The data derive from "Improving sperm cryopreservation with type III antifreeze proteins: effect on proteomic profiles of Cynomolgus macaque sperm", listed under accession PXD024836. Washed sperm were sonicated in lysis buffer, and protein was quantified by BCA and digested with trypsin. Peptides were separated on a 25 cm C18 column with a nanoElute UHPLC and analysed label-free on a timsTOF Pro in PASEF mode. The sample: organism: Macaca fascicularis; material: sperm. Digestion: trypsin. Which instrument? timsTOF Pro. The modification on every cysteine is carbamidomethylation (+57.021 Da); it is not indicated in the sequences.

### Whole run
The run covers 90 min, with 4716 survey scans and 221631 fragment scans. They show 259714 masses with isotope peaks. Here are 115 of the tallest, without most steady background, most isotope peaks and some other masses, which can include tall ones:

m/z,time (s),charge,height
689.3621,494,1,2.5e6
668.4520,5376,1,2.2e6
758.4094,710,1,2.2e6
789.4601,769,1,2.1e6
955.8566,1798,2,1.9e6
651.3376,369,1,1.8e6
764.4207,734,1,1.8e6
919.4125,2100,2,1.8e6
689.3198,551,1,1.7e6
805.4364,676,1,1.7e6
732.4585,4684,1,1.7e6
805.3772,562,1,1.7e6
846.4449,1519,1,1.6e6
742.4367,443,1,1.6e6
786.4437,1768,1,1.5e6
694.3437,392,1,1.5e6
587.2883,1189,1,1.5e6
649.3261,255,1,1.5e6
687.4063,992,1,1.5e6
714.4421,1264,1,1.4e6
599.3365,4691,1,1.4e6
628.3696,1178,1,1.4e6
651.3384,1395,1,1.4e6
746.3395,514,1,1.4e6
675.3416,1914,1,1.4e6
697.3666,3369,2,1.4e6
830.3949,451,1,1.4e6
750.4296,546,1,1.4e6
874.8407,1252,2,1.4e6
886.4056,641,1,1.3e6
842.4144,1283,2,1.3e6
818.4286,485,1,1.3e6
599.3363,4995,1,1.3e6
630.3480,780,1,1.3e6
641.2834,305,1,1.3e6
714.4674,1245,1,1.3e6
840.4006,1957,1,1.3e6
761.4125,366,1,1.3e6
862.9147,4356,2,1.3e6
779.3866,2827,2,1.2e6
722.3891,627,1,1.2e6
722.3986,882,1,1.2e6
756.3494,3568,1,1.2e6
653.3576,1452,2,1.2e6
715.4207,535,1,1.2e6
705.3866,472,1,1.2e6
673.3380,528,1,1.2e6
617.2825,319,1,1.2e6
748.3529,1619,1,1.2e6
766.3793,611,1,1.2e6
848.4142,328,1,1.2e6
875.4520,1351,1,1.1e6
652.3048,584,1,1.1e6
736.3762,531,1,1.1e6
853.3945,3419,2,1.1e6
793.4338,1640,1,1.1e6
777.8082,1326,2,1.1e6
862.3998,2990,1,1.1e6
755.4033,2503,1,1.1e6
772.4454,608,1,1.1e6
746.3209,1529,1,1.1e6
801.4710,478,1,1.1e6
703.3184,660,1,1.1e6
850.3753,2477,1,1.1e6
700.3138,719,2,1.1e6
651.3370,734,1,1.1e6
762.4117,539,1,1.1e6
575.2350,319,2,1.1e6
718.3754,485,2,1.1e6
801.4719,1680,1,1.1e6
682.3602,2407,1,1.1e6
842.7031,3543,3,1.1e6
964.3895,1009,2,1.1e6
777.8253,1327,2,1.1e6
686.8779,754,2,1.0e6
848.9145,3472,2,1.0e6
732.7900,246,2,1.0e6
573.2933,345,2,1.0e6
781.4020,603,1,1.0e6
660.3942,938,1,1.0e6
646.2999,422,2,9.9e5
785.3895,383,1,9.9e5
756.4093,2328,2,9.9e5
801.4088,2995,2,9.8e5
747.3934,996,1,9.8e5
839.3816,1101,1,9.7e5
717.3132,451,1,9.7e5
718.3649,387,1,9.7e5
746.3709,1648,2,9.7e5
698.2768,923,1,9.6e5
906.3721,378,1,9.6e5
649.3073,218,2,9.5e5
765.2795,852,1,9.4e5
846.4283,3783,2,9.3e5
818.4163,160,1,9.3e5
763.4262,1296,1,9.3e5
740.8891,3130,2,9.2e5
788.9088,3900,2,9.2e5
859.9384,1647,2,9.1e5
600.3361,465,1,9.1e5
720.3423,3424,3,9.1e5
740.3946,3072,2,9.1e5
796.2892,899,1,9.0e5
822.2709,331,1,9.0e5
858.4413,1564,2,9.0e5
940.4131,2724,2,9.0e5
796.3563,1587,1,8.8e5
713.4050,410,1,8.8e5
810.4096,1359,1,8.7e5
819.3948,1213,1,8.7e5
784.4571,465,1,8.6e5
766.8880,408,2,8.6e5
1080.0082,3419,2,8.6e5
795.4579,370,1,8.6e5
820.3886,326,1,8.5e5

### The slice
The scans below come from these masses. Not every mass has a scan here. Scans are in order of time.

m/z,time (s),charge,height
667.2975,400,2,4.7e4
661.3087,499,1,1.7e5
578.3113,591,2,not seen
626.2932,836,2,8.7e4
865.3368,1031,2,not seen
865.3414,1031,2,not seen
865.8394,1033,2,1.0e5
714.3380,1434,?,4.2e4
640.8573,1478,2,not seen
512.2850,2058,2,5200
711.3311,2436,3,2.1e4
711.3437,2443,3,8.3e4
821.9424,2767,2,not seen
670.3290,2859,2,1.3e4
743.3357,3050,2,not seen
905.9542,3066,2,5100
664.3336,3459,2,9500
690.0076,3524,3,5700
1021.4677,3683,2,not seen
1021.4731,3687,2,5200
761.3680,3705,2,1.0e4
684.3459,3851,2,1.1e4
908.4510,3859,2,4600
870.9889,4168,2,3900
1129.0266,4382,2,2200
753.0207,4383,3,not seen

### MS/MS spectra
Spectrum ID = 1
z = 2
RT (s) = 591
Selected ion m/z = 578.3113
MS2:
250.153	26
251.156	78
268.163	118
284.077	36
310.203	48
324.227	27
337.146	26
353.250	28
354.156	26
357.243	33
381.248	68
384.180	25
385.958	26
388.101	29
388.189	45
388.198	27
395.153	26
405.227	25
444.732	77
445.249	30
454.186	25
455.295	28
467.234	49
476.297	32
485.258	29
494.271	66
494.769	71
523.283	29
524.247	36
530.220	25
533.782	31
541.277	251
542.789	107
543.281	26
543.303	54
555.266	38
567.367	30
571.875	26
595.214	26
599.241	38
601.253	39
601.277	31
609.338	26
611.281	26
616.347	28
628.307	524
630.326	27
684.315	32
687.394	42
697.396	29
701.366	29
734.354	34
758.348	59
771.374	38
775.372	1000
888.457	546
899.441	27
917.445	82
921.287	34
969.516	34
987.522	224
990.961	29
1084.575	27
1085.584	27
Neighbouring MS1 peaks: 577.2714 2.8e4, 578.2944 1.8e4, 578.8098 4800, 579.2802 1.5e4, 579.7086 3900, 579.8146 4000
Rank 1: APVIFSHSAAR, 0.99
Interpreted peaks:
775.37  y7
888.46  y8
628.31  y6
541.28  y5
987.52  y9
268.16  b3
542.79  y10²⁺
444.73  y8²⁺
494.77  y9²⁺ iso1
381.25  b4
494.27  y9²⁺
758.35  y7-NH3
388.19  y7²⁺
524.25  y5-NH3
969.52  y9-H2O
533.78  y10-H2O²⁺
485.26  y9-H2O²⁺
353.25  a4
1085.58  y10 iso1
1084.58  y10
611.28  y6-NH3
250.15  b3-H2O

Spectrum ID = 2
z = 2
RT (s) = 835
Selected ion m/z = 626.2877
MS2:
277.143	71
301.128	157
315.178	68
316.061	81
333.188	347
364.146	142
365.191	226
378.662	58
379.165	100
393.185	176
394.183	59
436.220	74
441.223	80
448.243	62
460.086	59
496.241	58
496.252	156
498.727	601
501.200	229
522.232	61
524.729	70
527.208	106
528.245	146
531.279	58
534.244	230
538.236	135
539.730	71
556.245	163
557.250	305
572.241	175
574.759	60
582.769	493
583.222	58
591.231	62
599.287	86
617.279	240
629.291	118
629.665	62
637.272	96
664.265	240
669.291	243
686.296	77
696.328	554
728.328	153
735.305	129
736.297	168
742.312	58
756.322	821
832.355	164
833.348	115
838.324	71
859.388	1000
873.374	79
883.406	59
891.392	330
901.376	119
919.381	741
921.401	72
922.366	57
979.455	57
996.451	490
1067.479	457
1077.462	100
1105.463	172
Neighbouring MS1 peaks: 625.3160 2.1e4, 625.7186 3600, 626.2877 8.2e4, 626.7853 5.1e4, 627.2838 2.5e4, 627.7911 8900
Rank 1: SPAHYAEYWK, 0.99
Interpreted peaks:
859.39  y6
756.32  b7
919.38  b8
498.73  y7²⁺
696.33  y5
582.77  y9²⁺
996.45  y7
1067.48  y8
333.19  y2
891.39  a8
669.29  int. PAHYAE
617.28  precursor-H2O²⁺
534.24  y8²⁺
501.20  int. HYAE
365.19  a4
393.19  b4
1105.46  b9
556.25  b5
301.13  int. HY
496.25  y3
728.33  a7
364.15  int. YAE
538.24  b5-H2O
901.38  b8-H2O
527.21  int. YAEY
1077.46  a9
315.18  y2-H2O
378.66  b7²⁺

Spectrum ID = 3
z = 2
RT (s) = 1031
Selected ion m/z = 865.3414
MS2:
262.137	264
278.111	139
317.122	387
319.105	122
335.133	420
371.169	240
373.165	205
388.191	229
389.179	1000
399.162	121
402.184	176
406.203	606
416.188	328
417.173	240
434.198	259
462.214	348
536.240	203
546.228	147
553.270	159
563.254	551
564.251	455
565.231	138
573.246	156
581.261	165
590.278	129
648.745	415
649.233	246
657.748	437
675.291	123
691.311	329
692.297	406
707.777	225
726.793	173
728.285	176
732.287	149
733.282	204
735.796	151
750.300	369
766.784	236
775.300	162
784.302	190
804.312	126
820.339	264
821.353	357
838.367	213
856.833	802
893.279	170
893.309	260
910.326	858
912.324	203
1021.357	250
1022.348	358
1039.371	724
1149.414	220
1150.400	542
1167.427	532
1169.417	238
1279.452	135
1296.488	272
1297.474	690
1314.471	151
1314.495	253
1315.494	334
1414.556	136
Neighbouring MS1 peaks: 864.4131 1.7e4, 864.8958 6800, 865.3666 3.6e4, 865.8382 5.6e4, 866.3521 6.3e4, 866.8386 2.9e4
Rank 1: unassigned

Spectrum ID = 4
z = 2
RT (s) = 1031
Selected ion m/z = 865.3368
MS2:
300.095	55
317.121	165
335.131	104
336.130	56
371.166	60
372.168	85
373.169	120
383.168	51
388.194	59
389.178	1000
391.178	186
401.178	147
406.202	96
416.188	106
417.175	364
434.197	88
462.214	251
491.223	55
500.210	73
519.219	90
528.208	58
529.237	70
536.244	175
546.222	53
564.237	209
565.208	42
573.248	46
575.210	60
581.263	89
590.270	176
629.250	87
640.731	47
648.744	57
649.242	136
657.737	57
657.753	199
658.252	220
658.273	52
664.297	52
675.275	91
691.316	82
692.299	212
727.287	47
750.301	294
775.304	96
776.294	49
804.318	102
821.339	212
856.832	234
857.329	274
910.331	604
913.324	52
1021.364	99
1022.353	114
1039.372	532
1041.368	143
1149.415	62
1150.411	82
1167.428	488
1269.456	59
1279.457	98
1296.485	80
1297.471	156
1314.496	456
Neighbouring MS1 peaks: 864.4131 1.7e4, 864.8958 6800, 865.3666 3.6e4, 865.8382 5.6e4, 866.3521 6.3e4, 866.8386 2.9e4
Rank 1: no confident match

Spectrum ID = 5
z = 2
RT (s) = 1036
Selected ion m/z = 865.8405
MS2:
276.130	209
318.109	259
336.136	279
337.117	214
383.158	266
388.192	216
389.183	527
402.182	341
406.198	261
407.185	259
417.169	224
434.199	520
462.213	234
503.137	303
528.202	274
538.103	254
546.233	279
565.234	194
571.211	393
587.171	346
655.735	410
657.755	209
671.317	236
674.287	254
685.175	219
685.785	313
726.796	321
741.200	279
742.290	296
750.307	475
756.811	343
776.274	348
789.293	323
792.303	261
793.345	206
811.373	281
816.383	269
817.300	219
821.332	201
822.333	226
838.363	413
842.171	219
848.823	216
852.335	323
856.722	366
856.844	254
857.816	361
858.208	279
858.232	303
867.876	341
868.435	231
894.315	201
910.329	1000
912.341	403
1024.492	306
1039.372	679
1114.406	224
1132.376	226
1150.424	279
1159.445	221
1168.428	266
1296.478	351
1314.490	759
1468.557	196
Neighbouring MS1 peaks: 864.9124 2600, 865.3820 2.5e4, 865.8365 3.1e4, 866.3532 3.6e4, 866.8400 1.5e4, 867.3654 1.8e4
Rank 1: YN[-17.0265]GVFQECCQAEDK, 0.40
Interpreted peaks:
910.33  y7
1314.49  y10
1039.37  y8
750.31  y6
1296.48  y10-H2O
726.80  y12-H2O²⁺
546.23  b5-H2O
1150.42  y9-NH3
318.11  b3
674.29  b6-H2O
856.84  precursor-H2O²⁺
462.21  y4
417.17  b4
657.76  y10²⁺
793.35  a7
821.33  b7

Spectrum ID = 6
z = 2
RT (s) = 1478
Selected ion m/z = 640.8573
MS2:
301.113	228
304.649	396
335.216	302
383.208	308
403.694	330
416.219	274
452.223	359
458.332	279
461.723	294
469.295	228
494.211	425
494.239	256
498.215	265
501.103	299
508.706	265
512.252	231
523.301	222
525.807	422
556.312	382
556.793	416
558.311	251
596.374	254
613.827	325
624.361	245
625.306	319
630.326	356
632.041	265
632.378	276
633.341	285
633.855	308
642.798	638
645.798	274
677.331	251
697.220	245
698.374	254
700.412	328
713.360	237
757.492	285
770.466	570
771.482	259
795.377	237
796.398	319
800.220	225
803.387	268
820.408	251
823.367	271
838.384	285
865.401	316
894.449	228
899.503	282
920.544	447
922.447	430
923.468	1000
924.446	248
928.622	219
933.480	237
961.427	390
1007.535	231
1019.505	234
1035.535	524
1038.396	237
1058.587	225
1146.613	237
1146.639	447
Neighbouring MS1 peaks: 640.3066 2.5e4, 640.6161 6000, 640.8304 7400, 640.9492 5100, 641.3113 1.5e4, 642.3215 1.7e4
Rank 1: QLGT[-18.0106]EPSQVLVK, 0.35
Interpreted peaks:
770.47  y7
1035.54  b10
922.45  b9
494.21  b5-NH3
899.50  y8
458.33  y4
1007.54  a10

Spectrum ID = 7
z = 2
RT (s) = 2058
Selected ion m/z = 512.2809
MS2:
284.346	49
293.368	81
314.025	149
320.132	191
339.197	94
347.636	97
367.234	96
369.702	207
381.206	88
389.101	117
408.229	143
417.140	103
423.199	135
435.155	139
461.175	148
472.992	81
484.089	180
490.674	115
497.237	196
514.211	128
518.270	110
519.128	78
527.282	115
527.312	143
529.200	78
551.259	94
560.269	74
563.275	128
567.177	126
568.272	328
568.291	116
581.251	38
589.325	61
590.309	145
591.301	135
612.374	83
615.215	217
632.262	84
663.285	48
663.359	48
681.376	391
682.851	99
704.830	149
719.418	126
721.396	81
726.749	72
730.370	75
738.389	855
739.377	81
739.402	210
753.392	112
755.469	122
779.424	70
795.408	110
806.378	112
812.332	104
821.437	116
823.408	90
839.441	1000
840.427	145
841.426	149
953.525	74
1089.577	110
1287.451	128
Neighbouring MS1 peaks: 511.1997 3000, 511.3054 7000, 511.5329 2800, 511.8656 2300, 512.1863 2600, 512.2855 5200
Rank 1: ALTGLQHAGR, 0.99
Interpreted peaks:
839.44  y8
738.39  y7
681.38  y6
369.70  y7²⁺
568.29  y5
821.44  y8-H2O
551.26  y5-NH3
721.40  b7

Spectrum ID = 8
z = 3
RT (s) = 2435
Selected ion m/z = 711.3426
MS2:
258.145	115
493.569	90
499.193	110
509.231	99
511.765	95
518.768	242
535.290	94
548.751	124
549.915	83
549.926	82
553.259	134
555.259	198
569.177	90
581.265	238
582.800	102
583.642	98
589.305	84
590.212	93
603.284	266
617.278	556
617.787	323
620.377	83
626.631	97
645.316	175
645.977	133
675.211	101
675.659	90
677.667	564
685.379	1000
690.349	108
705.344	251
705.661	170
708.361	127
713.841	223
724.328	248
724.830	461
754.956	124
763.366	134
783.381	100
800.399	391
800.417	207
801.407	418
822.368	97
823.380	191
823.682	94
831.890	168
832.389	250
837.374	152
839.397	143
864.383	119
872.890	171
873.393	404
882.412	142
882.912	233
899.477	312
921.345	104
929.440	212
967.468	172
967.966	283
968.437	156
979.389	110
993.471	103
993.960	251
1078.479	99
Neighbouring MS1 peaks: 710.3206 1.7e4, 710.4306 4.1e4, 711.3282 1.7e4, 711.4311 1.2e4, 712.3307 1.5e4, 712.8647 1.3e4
Rank 1: TPGLTHTMEQHVDPEALQK, 0.99
Interpreted peaks:
685.38  y6
677.67  y18³⁺
617.28  b11²⁺
873.39  y15-H2O²⁺
899.48  y8
967.97  y17²⁺ iso1
705.34  precursor-H2O³⁺
832.39  y14²⁺ iso1
724.33  b13²⁺
518.77  y9²⁺
882.91  y15²⁺ iso1
929.44  b17²⁺
800.42  y7
823.38  y14-NH3²⁺
645.32  y17³⁺
967.47  y17²⁺
872.89  b16²⁺
705.66  precursor-NH3³⁺
831.89  y14²⁺
968.44  b9
837.37  b15²⁺
839.40  b8
882.41  y15²⁺
763.37  y13²⁺
708.36  b7
548.75  b10²⁺
864.38  b16-NH3²⁺
258.15  y2-NH3
499.19  int. HTME
690.35  b7-H2O
993.47  b18²⁺
582.80  y10²⁺
783.38  y7-NH3
1078.48  b10-H2O
589.31  b6-H2O

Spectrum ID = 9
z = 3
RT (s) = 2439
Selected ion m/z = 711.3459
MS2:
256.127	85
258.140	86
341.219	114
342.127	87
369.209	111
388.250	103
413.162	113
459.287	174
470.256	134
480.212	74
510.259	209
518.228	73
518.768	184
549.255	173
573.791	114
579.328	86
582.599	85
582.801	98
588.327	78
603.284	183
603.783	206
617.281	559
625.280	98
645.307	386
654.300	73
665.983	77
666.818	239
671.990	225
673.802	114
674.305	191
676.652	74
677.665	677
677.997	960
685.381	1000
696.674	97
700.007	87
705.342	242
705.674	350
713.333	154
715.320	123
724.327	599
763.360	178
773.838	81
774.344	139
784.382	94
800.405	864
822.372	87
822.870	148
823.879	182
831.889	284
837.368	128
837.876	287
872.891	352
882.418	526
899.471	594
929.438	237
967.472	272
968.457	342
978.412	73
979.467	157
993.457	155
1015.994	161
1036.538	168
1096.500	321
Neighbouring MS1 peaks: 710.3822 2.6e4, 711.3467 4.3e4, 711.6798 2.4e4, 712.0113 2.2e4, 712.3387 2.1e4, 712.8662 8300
The same precursor as scan 8 and at about the same time. Recurring here: scan 8's y8, y9²⁺, y10²⁺, y13²⁺, y14²⁺, y15²⁺, y17²⁺ and y18³⁺.
Rank 1: TPGLTHTMEQHVDPEALQK, 0.99
Interpreted peaks:
685.38  y6
678.00  y18³⁺ iso1
800.41  y7
677.67  y18³⁺
724.33  b13²⁺
899.47  y8
617.28  b11²⁺
882.42  y15²⁺
872.89  b16²⁺
705.67  precursor-NH3³⁺
1096.50  b10
831.89  y14²⁺
967.47  y17²⁺
705.34  precursor-H2O³⁺
666.82  b12²⁺
929.44  b17²⁺
510.26  y9-NH3²⁺
518.77  y9²⁺
763.36  y13²⁺
459.29  y4
1036.54  y9
1015.99  y18²⁺
993.46  b18²⁺
470.26  b5
837.37  b15²⁺
715.32  b13-H2O²⁺
573.79  y10-H2O²⁺
413.16  int. DPEA
369.21  b4
388.25  y3
582.80  y10²⁺
342.13  int. DPE
258.14  y2-NH3
256.13  b3
588.33  y5
480.21  int. QHVD

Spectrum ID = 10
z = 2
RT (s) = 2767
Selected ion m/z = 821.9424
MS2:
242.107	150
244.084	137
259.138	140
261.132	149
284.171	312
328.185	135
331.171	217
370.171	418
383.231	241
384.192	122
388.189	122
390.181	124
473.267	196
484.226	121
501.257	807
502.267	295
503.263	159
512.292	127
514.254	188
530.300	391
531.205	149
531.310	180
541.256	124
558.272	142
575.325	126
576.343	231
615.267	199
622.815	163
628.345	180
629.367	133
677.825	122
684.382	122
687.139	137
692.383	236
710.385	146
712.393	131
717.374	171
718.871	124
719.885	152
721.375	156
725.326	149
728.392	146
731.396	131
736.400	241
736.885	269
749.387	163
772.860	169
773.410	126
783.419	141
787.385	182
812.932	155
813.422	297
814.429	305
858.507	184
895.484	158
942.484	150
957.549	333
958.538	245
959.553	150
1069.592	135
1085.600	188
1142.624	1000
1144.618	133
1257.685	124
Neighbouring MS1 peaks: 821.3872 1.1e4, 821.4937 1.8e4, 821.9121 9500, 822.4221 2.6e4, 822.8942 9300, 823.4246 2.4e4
Rank 1: TASQLGQTNLVFVHK, 0.99
Interpreted peaks:
1142.62  y10
501.26  b5
370.17  b4-H2O
530.30  y4
957.55  y8
284.17  y2
813.42  precursor-NH3²⁺
383.23  y3
692.38  y12²⁺
473.27  a5
1085.60  y9
787.39  b8
628.35  y11²⁺
812.93  precursor-H2O²⁺
242.11  b3-H2O
558.27  b6
629.37  y5
512.29  y4-H2O
541.26  b6-NH3
388.19  b4
484.23  b5-NH3

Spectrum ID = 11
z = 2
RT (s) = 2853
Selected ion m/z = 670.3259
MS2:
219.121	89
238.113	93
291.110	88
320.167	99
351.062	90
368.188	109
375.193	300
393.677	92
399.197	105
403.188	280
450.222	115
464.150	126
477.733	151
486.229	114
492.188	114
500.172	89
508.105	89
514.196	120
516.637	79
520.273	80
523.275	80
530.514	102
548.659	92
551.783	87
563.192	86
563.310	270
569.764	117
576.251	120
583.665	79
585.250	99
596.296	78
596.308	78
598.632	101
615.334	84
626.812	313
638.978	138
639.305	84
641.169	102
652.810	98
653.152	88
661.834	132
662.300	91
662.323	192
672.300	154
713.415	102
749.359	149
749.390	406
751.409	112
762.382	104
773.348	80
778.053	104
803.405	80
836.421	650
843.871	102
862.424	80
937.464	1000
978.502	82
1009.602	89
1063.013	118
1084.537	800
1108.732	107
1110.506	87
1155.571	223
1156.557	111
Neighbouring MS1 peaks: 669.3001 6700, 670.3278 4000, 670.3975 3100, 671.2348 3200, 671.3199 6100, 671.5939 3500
Rank 1: SPAFTSWLSTSR, 0.99
Interpreted peaks:
937.46  y8
1084.54  y9
836.42  y7
749.39  y6
626.81  y11²⁺
375.19  y6²⁺
403.19  b4
563.31  y5
1155.57  y10
450.22  y4
486.23  b5-H2O
238.11  b3-H2O

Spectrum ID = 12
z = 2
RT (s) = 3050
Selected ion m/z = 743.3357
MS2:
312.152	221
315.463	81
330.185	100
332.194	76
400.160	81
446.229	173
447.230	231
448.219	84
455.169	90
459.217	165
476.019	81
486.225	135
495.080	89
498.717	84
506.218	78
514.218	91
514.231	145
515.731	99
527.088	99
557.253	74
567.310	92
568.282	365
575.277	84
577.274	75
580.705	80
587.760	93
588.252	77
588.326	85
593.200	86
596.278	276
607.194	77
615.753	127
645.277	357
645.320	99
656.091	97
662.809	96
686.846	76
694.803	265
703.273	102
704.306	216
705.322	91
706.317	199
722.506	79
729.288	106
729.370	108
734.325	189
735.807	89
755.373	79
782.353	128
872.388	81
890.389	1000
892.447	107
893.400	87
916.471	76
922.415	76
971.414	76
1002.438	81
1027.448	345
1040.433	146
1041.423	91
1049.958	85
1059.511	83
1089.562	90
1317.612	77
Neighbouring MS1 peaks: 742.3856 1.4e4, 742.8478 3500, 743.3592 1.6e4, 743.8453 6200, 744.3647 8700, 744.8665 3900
Rank 1: PVDFHWEEPSSR, 0.99
Interpreted peaks:
890.39  y7
568.28  a5
645.28  y10²⁺
1027.45  y8
596.28  b5
694.80  y11²⁺
312.15  b3
704.31  y6
734.33  precursor-H2O²⁺
446.23  y4
459.22  b4
1040.43  b8
514.23  y8²⁺
782.35  b6
587.76  y9²⁺
575.28  y5
400.16  int. DFH
872.39  y7-H2O
557.25  y5-H2O

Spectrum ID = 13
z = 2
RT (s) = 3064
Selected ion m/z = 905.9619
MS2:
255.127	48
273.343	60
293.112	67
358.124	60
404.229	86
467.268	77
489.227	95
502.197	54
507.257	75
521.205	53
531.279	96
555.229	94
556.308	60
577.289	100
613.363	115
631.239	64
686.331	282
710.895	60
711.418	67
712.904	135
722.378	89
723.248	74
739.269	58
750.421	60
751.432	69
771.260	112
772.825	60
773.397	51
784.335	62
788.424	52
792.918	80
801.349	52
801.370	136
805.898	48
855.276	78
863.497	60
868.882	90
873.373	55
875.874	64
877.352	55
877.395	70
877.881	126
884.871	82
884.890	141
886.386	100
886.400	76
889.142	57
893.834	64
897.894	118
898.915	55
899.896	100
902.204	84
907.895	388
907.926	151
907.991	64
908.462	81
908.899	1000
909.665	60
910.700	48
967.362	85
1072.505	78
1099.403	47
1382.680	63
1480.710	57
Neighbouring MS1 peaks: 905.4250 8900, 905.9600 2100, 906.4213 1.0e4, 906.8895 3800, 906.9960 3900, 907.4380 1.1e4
Rank 1: SLDIFDEQLHPLAQGK, 0.90
Interpreted peaks:
613.36  y6
1382.68  y12
863.50  y8
750.42  y7
805.90  y14²⁺

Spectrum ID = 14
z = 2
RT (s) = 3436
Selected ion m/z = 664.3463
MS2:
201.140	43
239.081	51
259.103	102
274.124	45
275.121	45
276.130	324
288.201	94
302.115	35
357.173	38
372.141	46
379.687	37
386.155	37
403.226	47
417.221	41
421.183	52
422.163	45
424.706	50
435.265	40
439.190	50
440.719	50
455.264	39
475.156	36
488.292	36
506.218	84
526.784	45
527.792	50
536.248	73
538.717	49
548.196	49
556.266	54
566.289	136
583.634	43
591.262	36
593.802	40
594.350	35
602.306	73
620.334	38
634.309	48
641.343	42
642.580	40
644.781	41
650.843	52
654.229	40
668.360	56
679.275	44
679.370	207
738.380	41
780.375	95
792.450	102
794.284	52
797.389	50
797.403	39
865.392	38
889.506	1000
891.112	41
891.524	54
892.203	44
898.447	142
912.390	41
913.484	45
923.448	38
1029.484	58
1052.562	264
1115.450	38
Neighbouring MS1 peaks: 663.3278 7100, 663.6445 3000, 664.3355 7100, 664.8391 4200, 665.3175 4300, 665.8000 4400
Rank 1: FQYPIIYDIR, 0.99
Interpreted peaks:
889.51  y7
276.13  b2
1052.56  y8
679.37  y5
566.29  y4
259.10  b2-NH3
792.45  y6
288.20  y2
536.25  b4
421.18  b3-H2O
439.19  b3
403.23  y3
422.16  b3-NH3
526.78  y8²⁺

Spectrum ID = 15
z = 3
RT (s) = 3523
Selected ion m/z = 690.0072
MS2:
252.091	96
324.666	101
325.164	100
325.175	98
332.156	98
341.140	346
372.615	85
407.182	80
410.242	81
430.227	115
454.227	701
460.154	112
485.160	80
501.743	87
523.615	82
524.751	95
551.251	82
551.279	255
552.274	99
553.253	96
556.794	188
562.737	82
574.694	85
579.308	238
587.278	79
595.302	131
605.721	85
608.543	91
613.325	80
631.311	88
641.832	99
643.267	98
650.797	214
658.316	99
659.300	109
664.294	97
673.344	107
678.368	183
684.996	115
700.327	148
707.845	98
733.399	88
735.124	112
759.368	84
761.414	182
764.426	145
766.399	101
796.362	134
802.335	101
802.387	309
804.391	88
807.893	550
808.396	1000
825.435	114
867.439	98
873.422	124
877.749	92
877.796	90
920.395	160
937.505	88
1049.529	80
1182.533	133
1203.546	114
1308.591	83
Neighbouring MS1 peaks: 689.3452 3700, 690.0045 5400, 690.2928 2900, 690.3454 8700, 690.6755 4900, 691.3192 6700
Rank 1: none found

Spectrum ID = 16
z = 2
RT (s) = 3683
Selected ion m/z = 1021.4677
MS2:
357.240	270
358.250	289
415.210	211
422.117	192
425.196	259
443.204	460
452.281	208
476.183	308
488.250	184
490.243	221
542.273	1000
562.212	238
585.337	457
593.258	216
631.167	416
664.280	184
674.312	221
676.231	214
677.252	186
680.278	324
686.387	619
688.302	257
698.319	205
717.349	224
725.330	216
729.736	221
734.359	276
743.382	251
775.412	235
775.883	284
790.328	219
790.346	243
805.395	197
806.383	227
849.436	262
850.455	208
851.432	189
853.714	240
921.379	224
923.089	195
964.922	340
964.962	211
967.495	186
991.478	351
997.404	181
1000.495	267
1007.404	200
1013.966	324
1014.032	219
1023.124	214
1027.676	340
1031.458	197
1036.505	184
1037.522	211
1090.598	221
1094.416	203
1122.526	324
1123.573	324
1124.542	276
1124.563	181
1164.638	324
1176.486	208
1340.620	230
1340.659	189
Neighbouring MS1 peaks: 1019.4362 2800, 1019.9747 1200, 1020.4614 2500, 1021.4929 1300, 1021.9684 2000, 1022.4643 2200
Rank 1: IAEEVCSMSWYTPMPIK, 0.90
Interpreted peaks:
542.27  b5
686.39  y6
443.20  b4
585.34  y5
964.92  y16²⁺
849.44  y7
425.20  b4-H2O
1340.62  y11
415.21  a4
1007.40  b9

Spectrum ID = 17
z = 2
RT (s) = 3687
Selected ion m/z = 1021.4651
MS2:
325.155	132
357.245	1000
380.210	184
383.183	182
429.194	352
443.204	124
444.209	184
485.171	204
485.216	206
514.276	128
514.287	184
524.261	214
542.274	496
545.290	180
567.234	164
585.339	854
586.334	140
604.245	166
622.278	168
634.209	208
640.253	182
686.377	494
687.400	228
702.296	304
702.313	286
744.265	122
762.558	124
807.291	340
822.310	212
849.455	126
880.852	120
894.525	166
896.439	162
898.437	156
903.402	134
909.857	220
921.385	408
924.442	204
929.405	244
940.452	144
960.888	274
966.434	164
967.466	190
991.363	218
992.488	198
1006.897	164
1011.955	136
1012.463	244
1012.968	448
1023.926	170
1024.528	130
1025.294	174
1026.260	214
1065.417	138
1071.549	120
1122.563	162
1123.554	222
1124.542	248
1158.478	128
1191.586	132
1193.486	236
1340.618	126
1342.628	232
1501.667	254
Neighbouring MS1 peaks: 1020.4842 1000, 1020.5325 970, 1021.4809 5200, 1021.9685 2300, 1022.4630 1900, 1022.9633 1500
Same precursor as scan 16 and at about the same time. Shared peaks include that scan's b4, b5, y5, y6, y7 and y11.
Rank 1: IAEEVCSMSWYTPMPIK, 0.85
Interpreted peaks:
357.25  y3
585.34  y5
542.27  b5
686.38  y6
1012.97  precursor-NH3²⁺
429.19  int. AEEV
702.31  b6
929.41  y15²⁺
1012.46  precursor-H2O²⁺
1193.49  b10
524.26  b5-H2O
514.29  a5
1122.56  y9
849.46  y7
1340.62  y11
443.20  b4

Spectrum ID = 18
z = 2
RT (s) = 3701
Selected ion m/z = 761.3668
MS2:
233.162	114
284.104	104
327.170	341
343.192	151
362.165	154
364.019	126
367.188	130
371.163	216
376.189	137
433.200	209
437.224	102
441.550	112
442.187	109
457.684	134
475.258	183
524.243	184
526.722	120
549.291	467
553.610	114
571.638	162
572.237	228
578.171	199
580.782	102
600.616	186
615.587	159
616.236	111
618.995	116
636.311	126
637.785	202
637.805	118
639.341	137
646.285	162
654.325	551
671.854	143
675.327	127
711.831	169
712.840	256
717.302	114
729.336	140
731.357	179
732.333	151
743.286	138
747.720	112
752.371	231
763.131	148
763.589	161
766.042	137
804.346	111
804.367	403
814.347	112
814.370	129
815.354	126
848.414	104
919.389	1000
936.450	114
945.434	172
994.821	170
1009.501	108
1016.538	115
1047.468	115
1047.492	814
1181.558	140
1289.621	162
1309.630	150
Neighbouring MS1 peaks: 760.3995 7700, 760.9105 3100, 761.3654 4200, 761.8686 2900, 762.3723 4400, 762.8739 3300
Rank 1: VDFLKDEIEEER, 0.99
Interpreted peaks:
919.39  y7
1047.49  y8
654.33  y10²⁺
804.37  y6
752.37  precursor-H2O²⁺
433.20  y3
524.24  y8²⁺
475.26  b4
711.83  y11²⁺
1289.62  y10-H2O
362.17  b3
675.33  y5
580.78  y9²⁺

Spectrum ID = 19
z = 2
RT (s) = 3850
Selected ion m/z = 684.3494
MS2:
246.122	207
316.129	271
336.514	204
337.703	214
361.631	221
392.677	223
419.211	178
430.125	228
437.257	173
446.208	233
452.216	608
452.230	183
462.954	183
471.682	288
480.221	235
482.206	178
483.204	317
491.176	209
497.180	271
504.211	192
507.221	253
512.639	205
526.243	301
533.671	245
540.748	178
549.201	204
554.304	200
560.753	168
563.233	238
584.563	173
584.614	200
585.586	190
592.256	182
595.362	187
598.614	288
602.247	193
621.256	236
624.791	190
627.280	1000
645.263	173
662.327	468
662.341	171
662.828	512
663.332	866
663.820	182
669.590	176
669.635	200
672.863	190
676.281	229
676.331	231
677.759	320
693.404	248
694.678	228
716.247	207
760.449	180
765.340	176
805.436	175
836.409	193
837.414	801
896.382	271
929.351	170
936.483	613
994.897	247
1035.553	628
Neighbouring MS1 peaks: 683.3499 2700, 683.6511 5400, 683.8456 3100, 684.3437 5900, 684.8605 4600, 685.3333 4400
Rank 1: LNDHFPLVVWQ, 0.95
Interpreted peaks:
627.28  b5
837.41  b7
1035.55  b9
936.48  b8
316.13  y2-NH3
480.22  b4
419.21  b7²⁺

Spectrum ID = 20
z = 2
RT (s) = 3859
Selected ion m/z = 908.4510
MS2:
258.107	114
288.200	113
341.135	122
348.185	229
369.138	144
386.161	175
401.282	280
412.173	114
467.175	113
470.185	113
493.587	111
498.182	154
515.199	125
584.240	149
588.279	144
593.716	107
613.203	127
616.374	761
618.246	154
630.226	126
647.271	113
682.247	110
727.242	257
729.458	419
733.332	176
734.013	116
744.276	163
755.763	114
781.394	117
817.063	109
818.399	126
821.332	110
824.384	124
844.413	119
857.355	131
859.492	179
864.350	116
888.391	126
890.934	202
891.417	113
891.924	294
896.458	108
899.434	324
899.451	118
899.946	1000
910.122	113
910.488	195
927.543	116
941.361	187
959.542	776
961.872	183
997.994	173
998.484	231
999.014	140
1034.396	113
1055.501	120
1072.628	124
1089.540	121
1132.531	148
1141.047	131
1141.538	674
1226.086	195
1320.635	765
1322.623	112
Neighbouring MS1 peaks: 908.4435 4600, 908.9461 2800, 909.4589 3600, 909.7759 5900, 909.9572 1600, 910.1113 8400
Rank 1: QEQEDNLTEITNLLR, 0.99
Interpreted peaks:
899.95  precursor-NH3²⁺
959.54  y8
616.37  y5
729.46  y6
401.28  y3
727.24  b6-NH3
941.36  b8-NH3
386.16  b3
744.28  b6
498.18  b4-NH3
369.14  b3-NH3
857.36  b7
613.20  b5-NH3
630.23  b5
515.20  b4
1072.63  y9
844.41  y14²⁺
899.45  precursor-H2O²⁺
258.11  b2
288.20  y2

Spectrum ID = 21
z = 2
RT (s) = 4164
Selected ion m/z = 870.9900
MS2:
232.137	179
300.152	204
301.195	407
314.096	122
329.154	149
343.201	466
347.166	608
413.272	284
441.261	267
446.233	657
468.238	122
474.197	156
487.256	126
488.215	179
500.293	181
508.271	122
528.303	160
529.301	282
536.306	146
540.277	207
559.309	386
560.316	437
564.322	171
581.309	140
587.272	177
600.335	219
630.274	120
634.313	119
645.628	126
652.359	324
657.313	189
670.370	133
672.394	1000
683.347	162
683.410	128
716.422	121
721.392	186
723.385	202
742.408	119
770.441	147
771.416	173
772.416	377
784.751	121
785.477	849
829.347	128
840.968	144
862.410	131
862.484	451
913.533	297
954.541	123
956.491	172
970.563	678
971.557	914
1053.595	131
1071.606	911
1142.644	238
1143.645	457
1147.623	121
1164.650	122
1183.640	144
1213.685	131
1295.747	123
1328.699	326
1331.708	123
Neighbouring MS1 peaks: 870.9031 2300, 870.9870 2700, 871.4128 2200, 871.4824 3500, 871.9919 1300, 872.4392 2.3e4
Rank 1: SVLLDAATGQLLLVDGR, 0.99
Interpreted peaks:
672.39  y6
1071.61  y10
785.48  y7
970.56  y9
446.23  y4
347.17  y3
862.48  precursor-NH3²⁺
559.31  y5
1328.70  y13
652.36  b7-H2O
913.53  y8
413.27  b4
1142.64  y11
300.15  int. LDA
721.39  y14²⁺
232.14  y2
771.42  b8
956.49  b10
528.30  b5
329.15  y3-H2O
536.31  y10²⁺
670.37  b7
1053.60  y10-H2O
1213.69  y12
1295.75  b13
1164.65  b12-H2O

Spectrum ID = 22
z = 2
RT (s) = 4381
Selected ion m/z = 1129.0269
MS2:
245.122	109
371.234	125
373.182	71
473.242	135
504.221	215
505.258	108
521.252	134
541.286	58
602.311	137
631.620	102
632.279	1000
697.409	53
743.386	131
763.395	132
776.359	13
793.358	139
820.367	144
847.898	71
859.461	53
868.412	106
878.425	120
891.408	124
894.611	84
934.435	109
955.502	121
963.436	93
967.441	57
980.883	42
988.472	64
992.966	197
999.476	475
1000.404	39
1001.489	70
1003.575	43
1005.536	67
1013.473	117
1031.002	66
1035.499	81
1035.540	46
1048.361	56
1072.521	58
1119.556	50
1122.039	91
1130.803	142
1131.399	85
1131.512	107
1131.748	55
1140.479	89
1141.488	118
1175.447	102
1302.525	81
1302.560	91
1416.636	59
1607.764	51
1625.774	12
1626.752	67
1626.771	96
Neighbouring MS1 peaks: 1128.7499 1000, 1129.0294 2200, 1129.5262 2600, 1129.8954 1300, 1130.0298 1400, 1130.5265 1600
Rank 1: VCPFQPILYGDFMSPGSDVK, 0.90
Interpreted peaks:
632.28  b5
999.48  y18²⁺
504.22  b4
820.37  y8
602.31  y6
955.50  b8
505.26  y5
868.41  y16-H2O²⁺
1302.56  y12
373.18  int. PFQ
967.44  y9
1607.76  y15-H2O
1625.77  y15

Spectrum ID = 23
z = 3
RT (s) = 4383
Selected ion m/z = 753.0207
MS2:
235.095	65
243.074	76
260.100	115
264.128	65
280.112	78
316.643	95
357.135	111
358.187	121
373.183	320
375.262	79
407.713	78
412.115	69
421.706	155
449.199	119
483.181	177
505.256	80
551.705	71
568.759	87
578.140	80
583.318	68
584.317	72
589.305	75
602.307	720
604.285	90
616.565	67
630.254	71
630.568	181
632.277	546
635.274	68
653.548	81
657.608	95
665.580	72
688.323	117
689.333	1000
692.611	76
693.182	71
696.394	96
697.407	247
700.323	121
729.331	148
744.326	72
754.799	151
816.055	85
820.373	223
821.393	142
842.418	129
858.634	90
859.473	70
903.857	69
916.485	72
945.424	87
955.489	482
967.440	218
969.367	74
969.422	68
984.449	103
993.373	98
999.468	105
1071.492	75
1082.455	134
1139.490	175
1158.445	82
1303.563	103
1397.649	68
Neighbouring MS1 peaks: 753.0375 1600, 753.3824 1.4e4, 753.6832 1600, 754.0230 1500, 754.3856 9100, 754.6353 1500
Same neutral mass as scan 22, in a different charge state and at about the same time. The peaks in common include that scan's b5, b8, y5, y6, y8, y9 and y18²⁺.
Rank 1: VCPFQPILYGDFMSPGSDVK, 0.99
Interpreted peaks:
689.33  y7
602.31  y6
632.28  b5
955.49  b8
373.18  int. PFQ
820.37  y8
967.44  y9
483.18  int. YGDF
1139.49  y11
729.33  b6
1082.46  y10
842.42  b7
449.20  int. LYGD
260.10  b2
357.14  int. PGSD
999.47  y18²⁺
696.39  int. PFQPIL
604.29  a5
505.26  y5
583.32  int. PFQPI
1397.65  y13-H2O

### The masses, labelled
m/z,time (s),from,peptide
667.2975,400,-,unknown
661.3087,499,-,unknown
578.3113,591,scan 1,APVIFSHSAAR
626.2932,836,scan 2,SPAHYAEYWK
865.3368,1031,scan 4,unknown
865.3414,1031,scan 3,unknown
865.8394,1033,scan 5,YN[-17.0265]GVFQECCQAEDK (only a guess)
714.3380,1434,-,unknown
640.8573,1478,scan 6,QLGT[-18.0106]EPSQVLVK (only a guess)
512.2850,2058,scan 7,ALTGLQHAGR
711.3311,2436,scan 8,TPGLTHTMEQHVDPEALQK
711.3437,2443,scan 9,TPGLTHTMEQHVDPEALQK
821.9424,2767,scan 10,TASQLGQTNLVFVHK
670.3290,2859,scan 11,SPAFTSWLSTSR
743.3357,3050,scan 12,PVDFHWEEPSSR
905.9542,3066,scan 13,SLDIFDEQLHPLAQGK
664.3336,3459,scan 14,FQYPIIYDIR
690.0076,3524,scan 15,unknown
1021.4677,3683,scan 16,IAEEVCSMSWYTPMPIK
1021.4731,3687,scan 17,IAEEVCSMSWYTPMPIK
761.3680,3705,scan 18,VDFLKDEIEEER
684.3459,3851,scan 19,LNDHFPLVVWQ
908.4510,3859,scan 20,QEQEDNLTEITNLLR
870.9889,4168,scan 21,SVLLDAATGQLLLVDGR
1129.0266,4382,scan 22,VCPFQPILYGDFMSPGSDVK
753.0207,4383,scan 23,VCPFQPILYGDFMSPGSDVK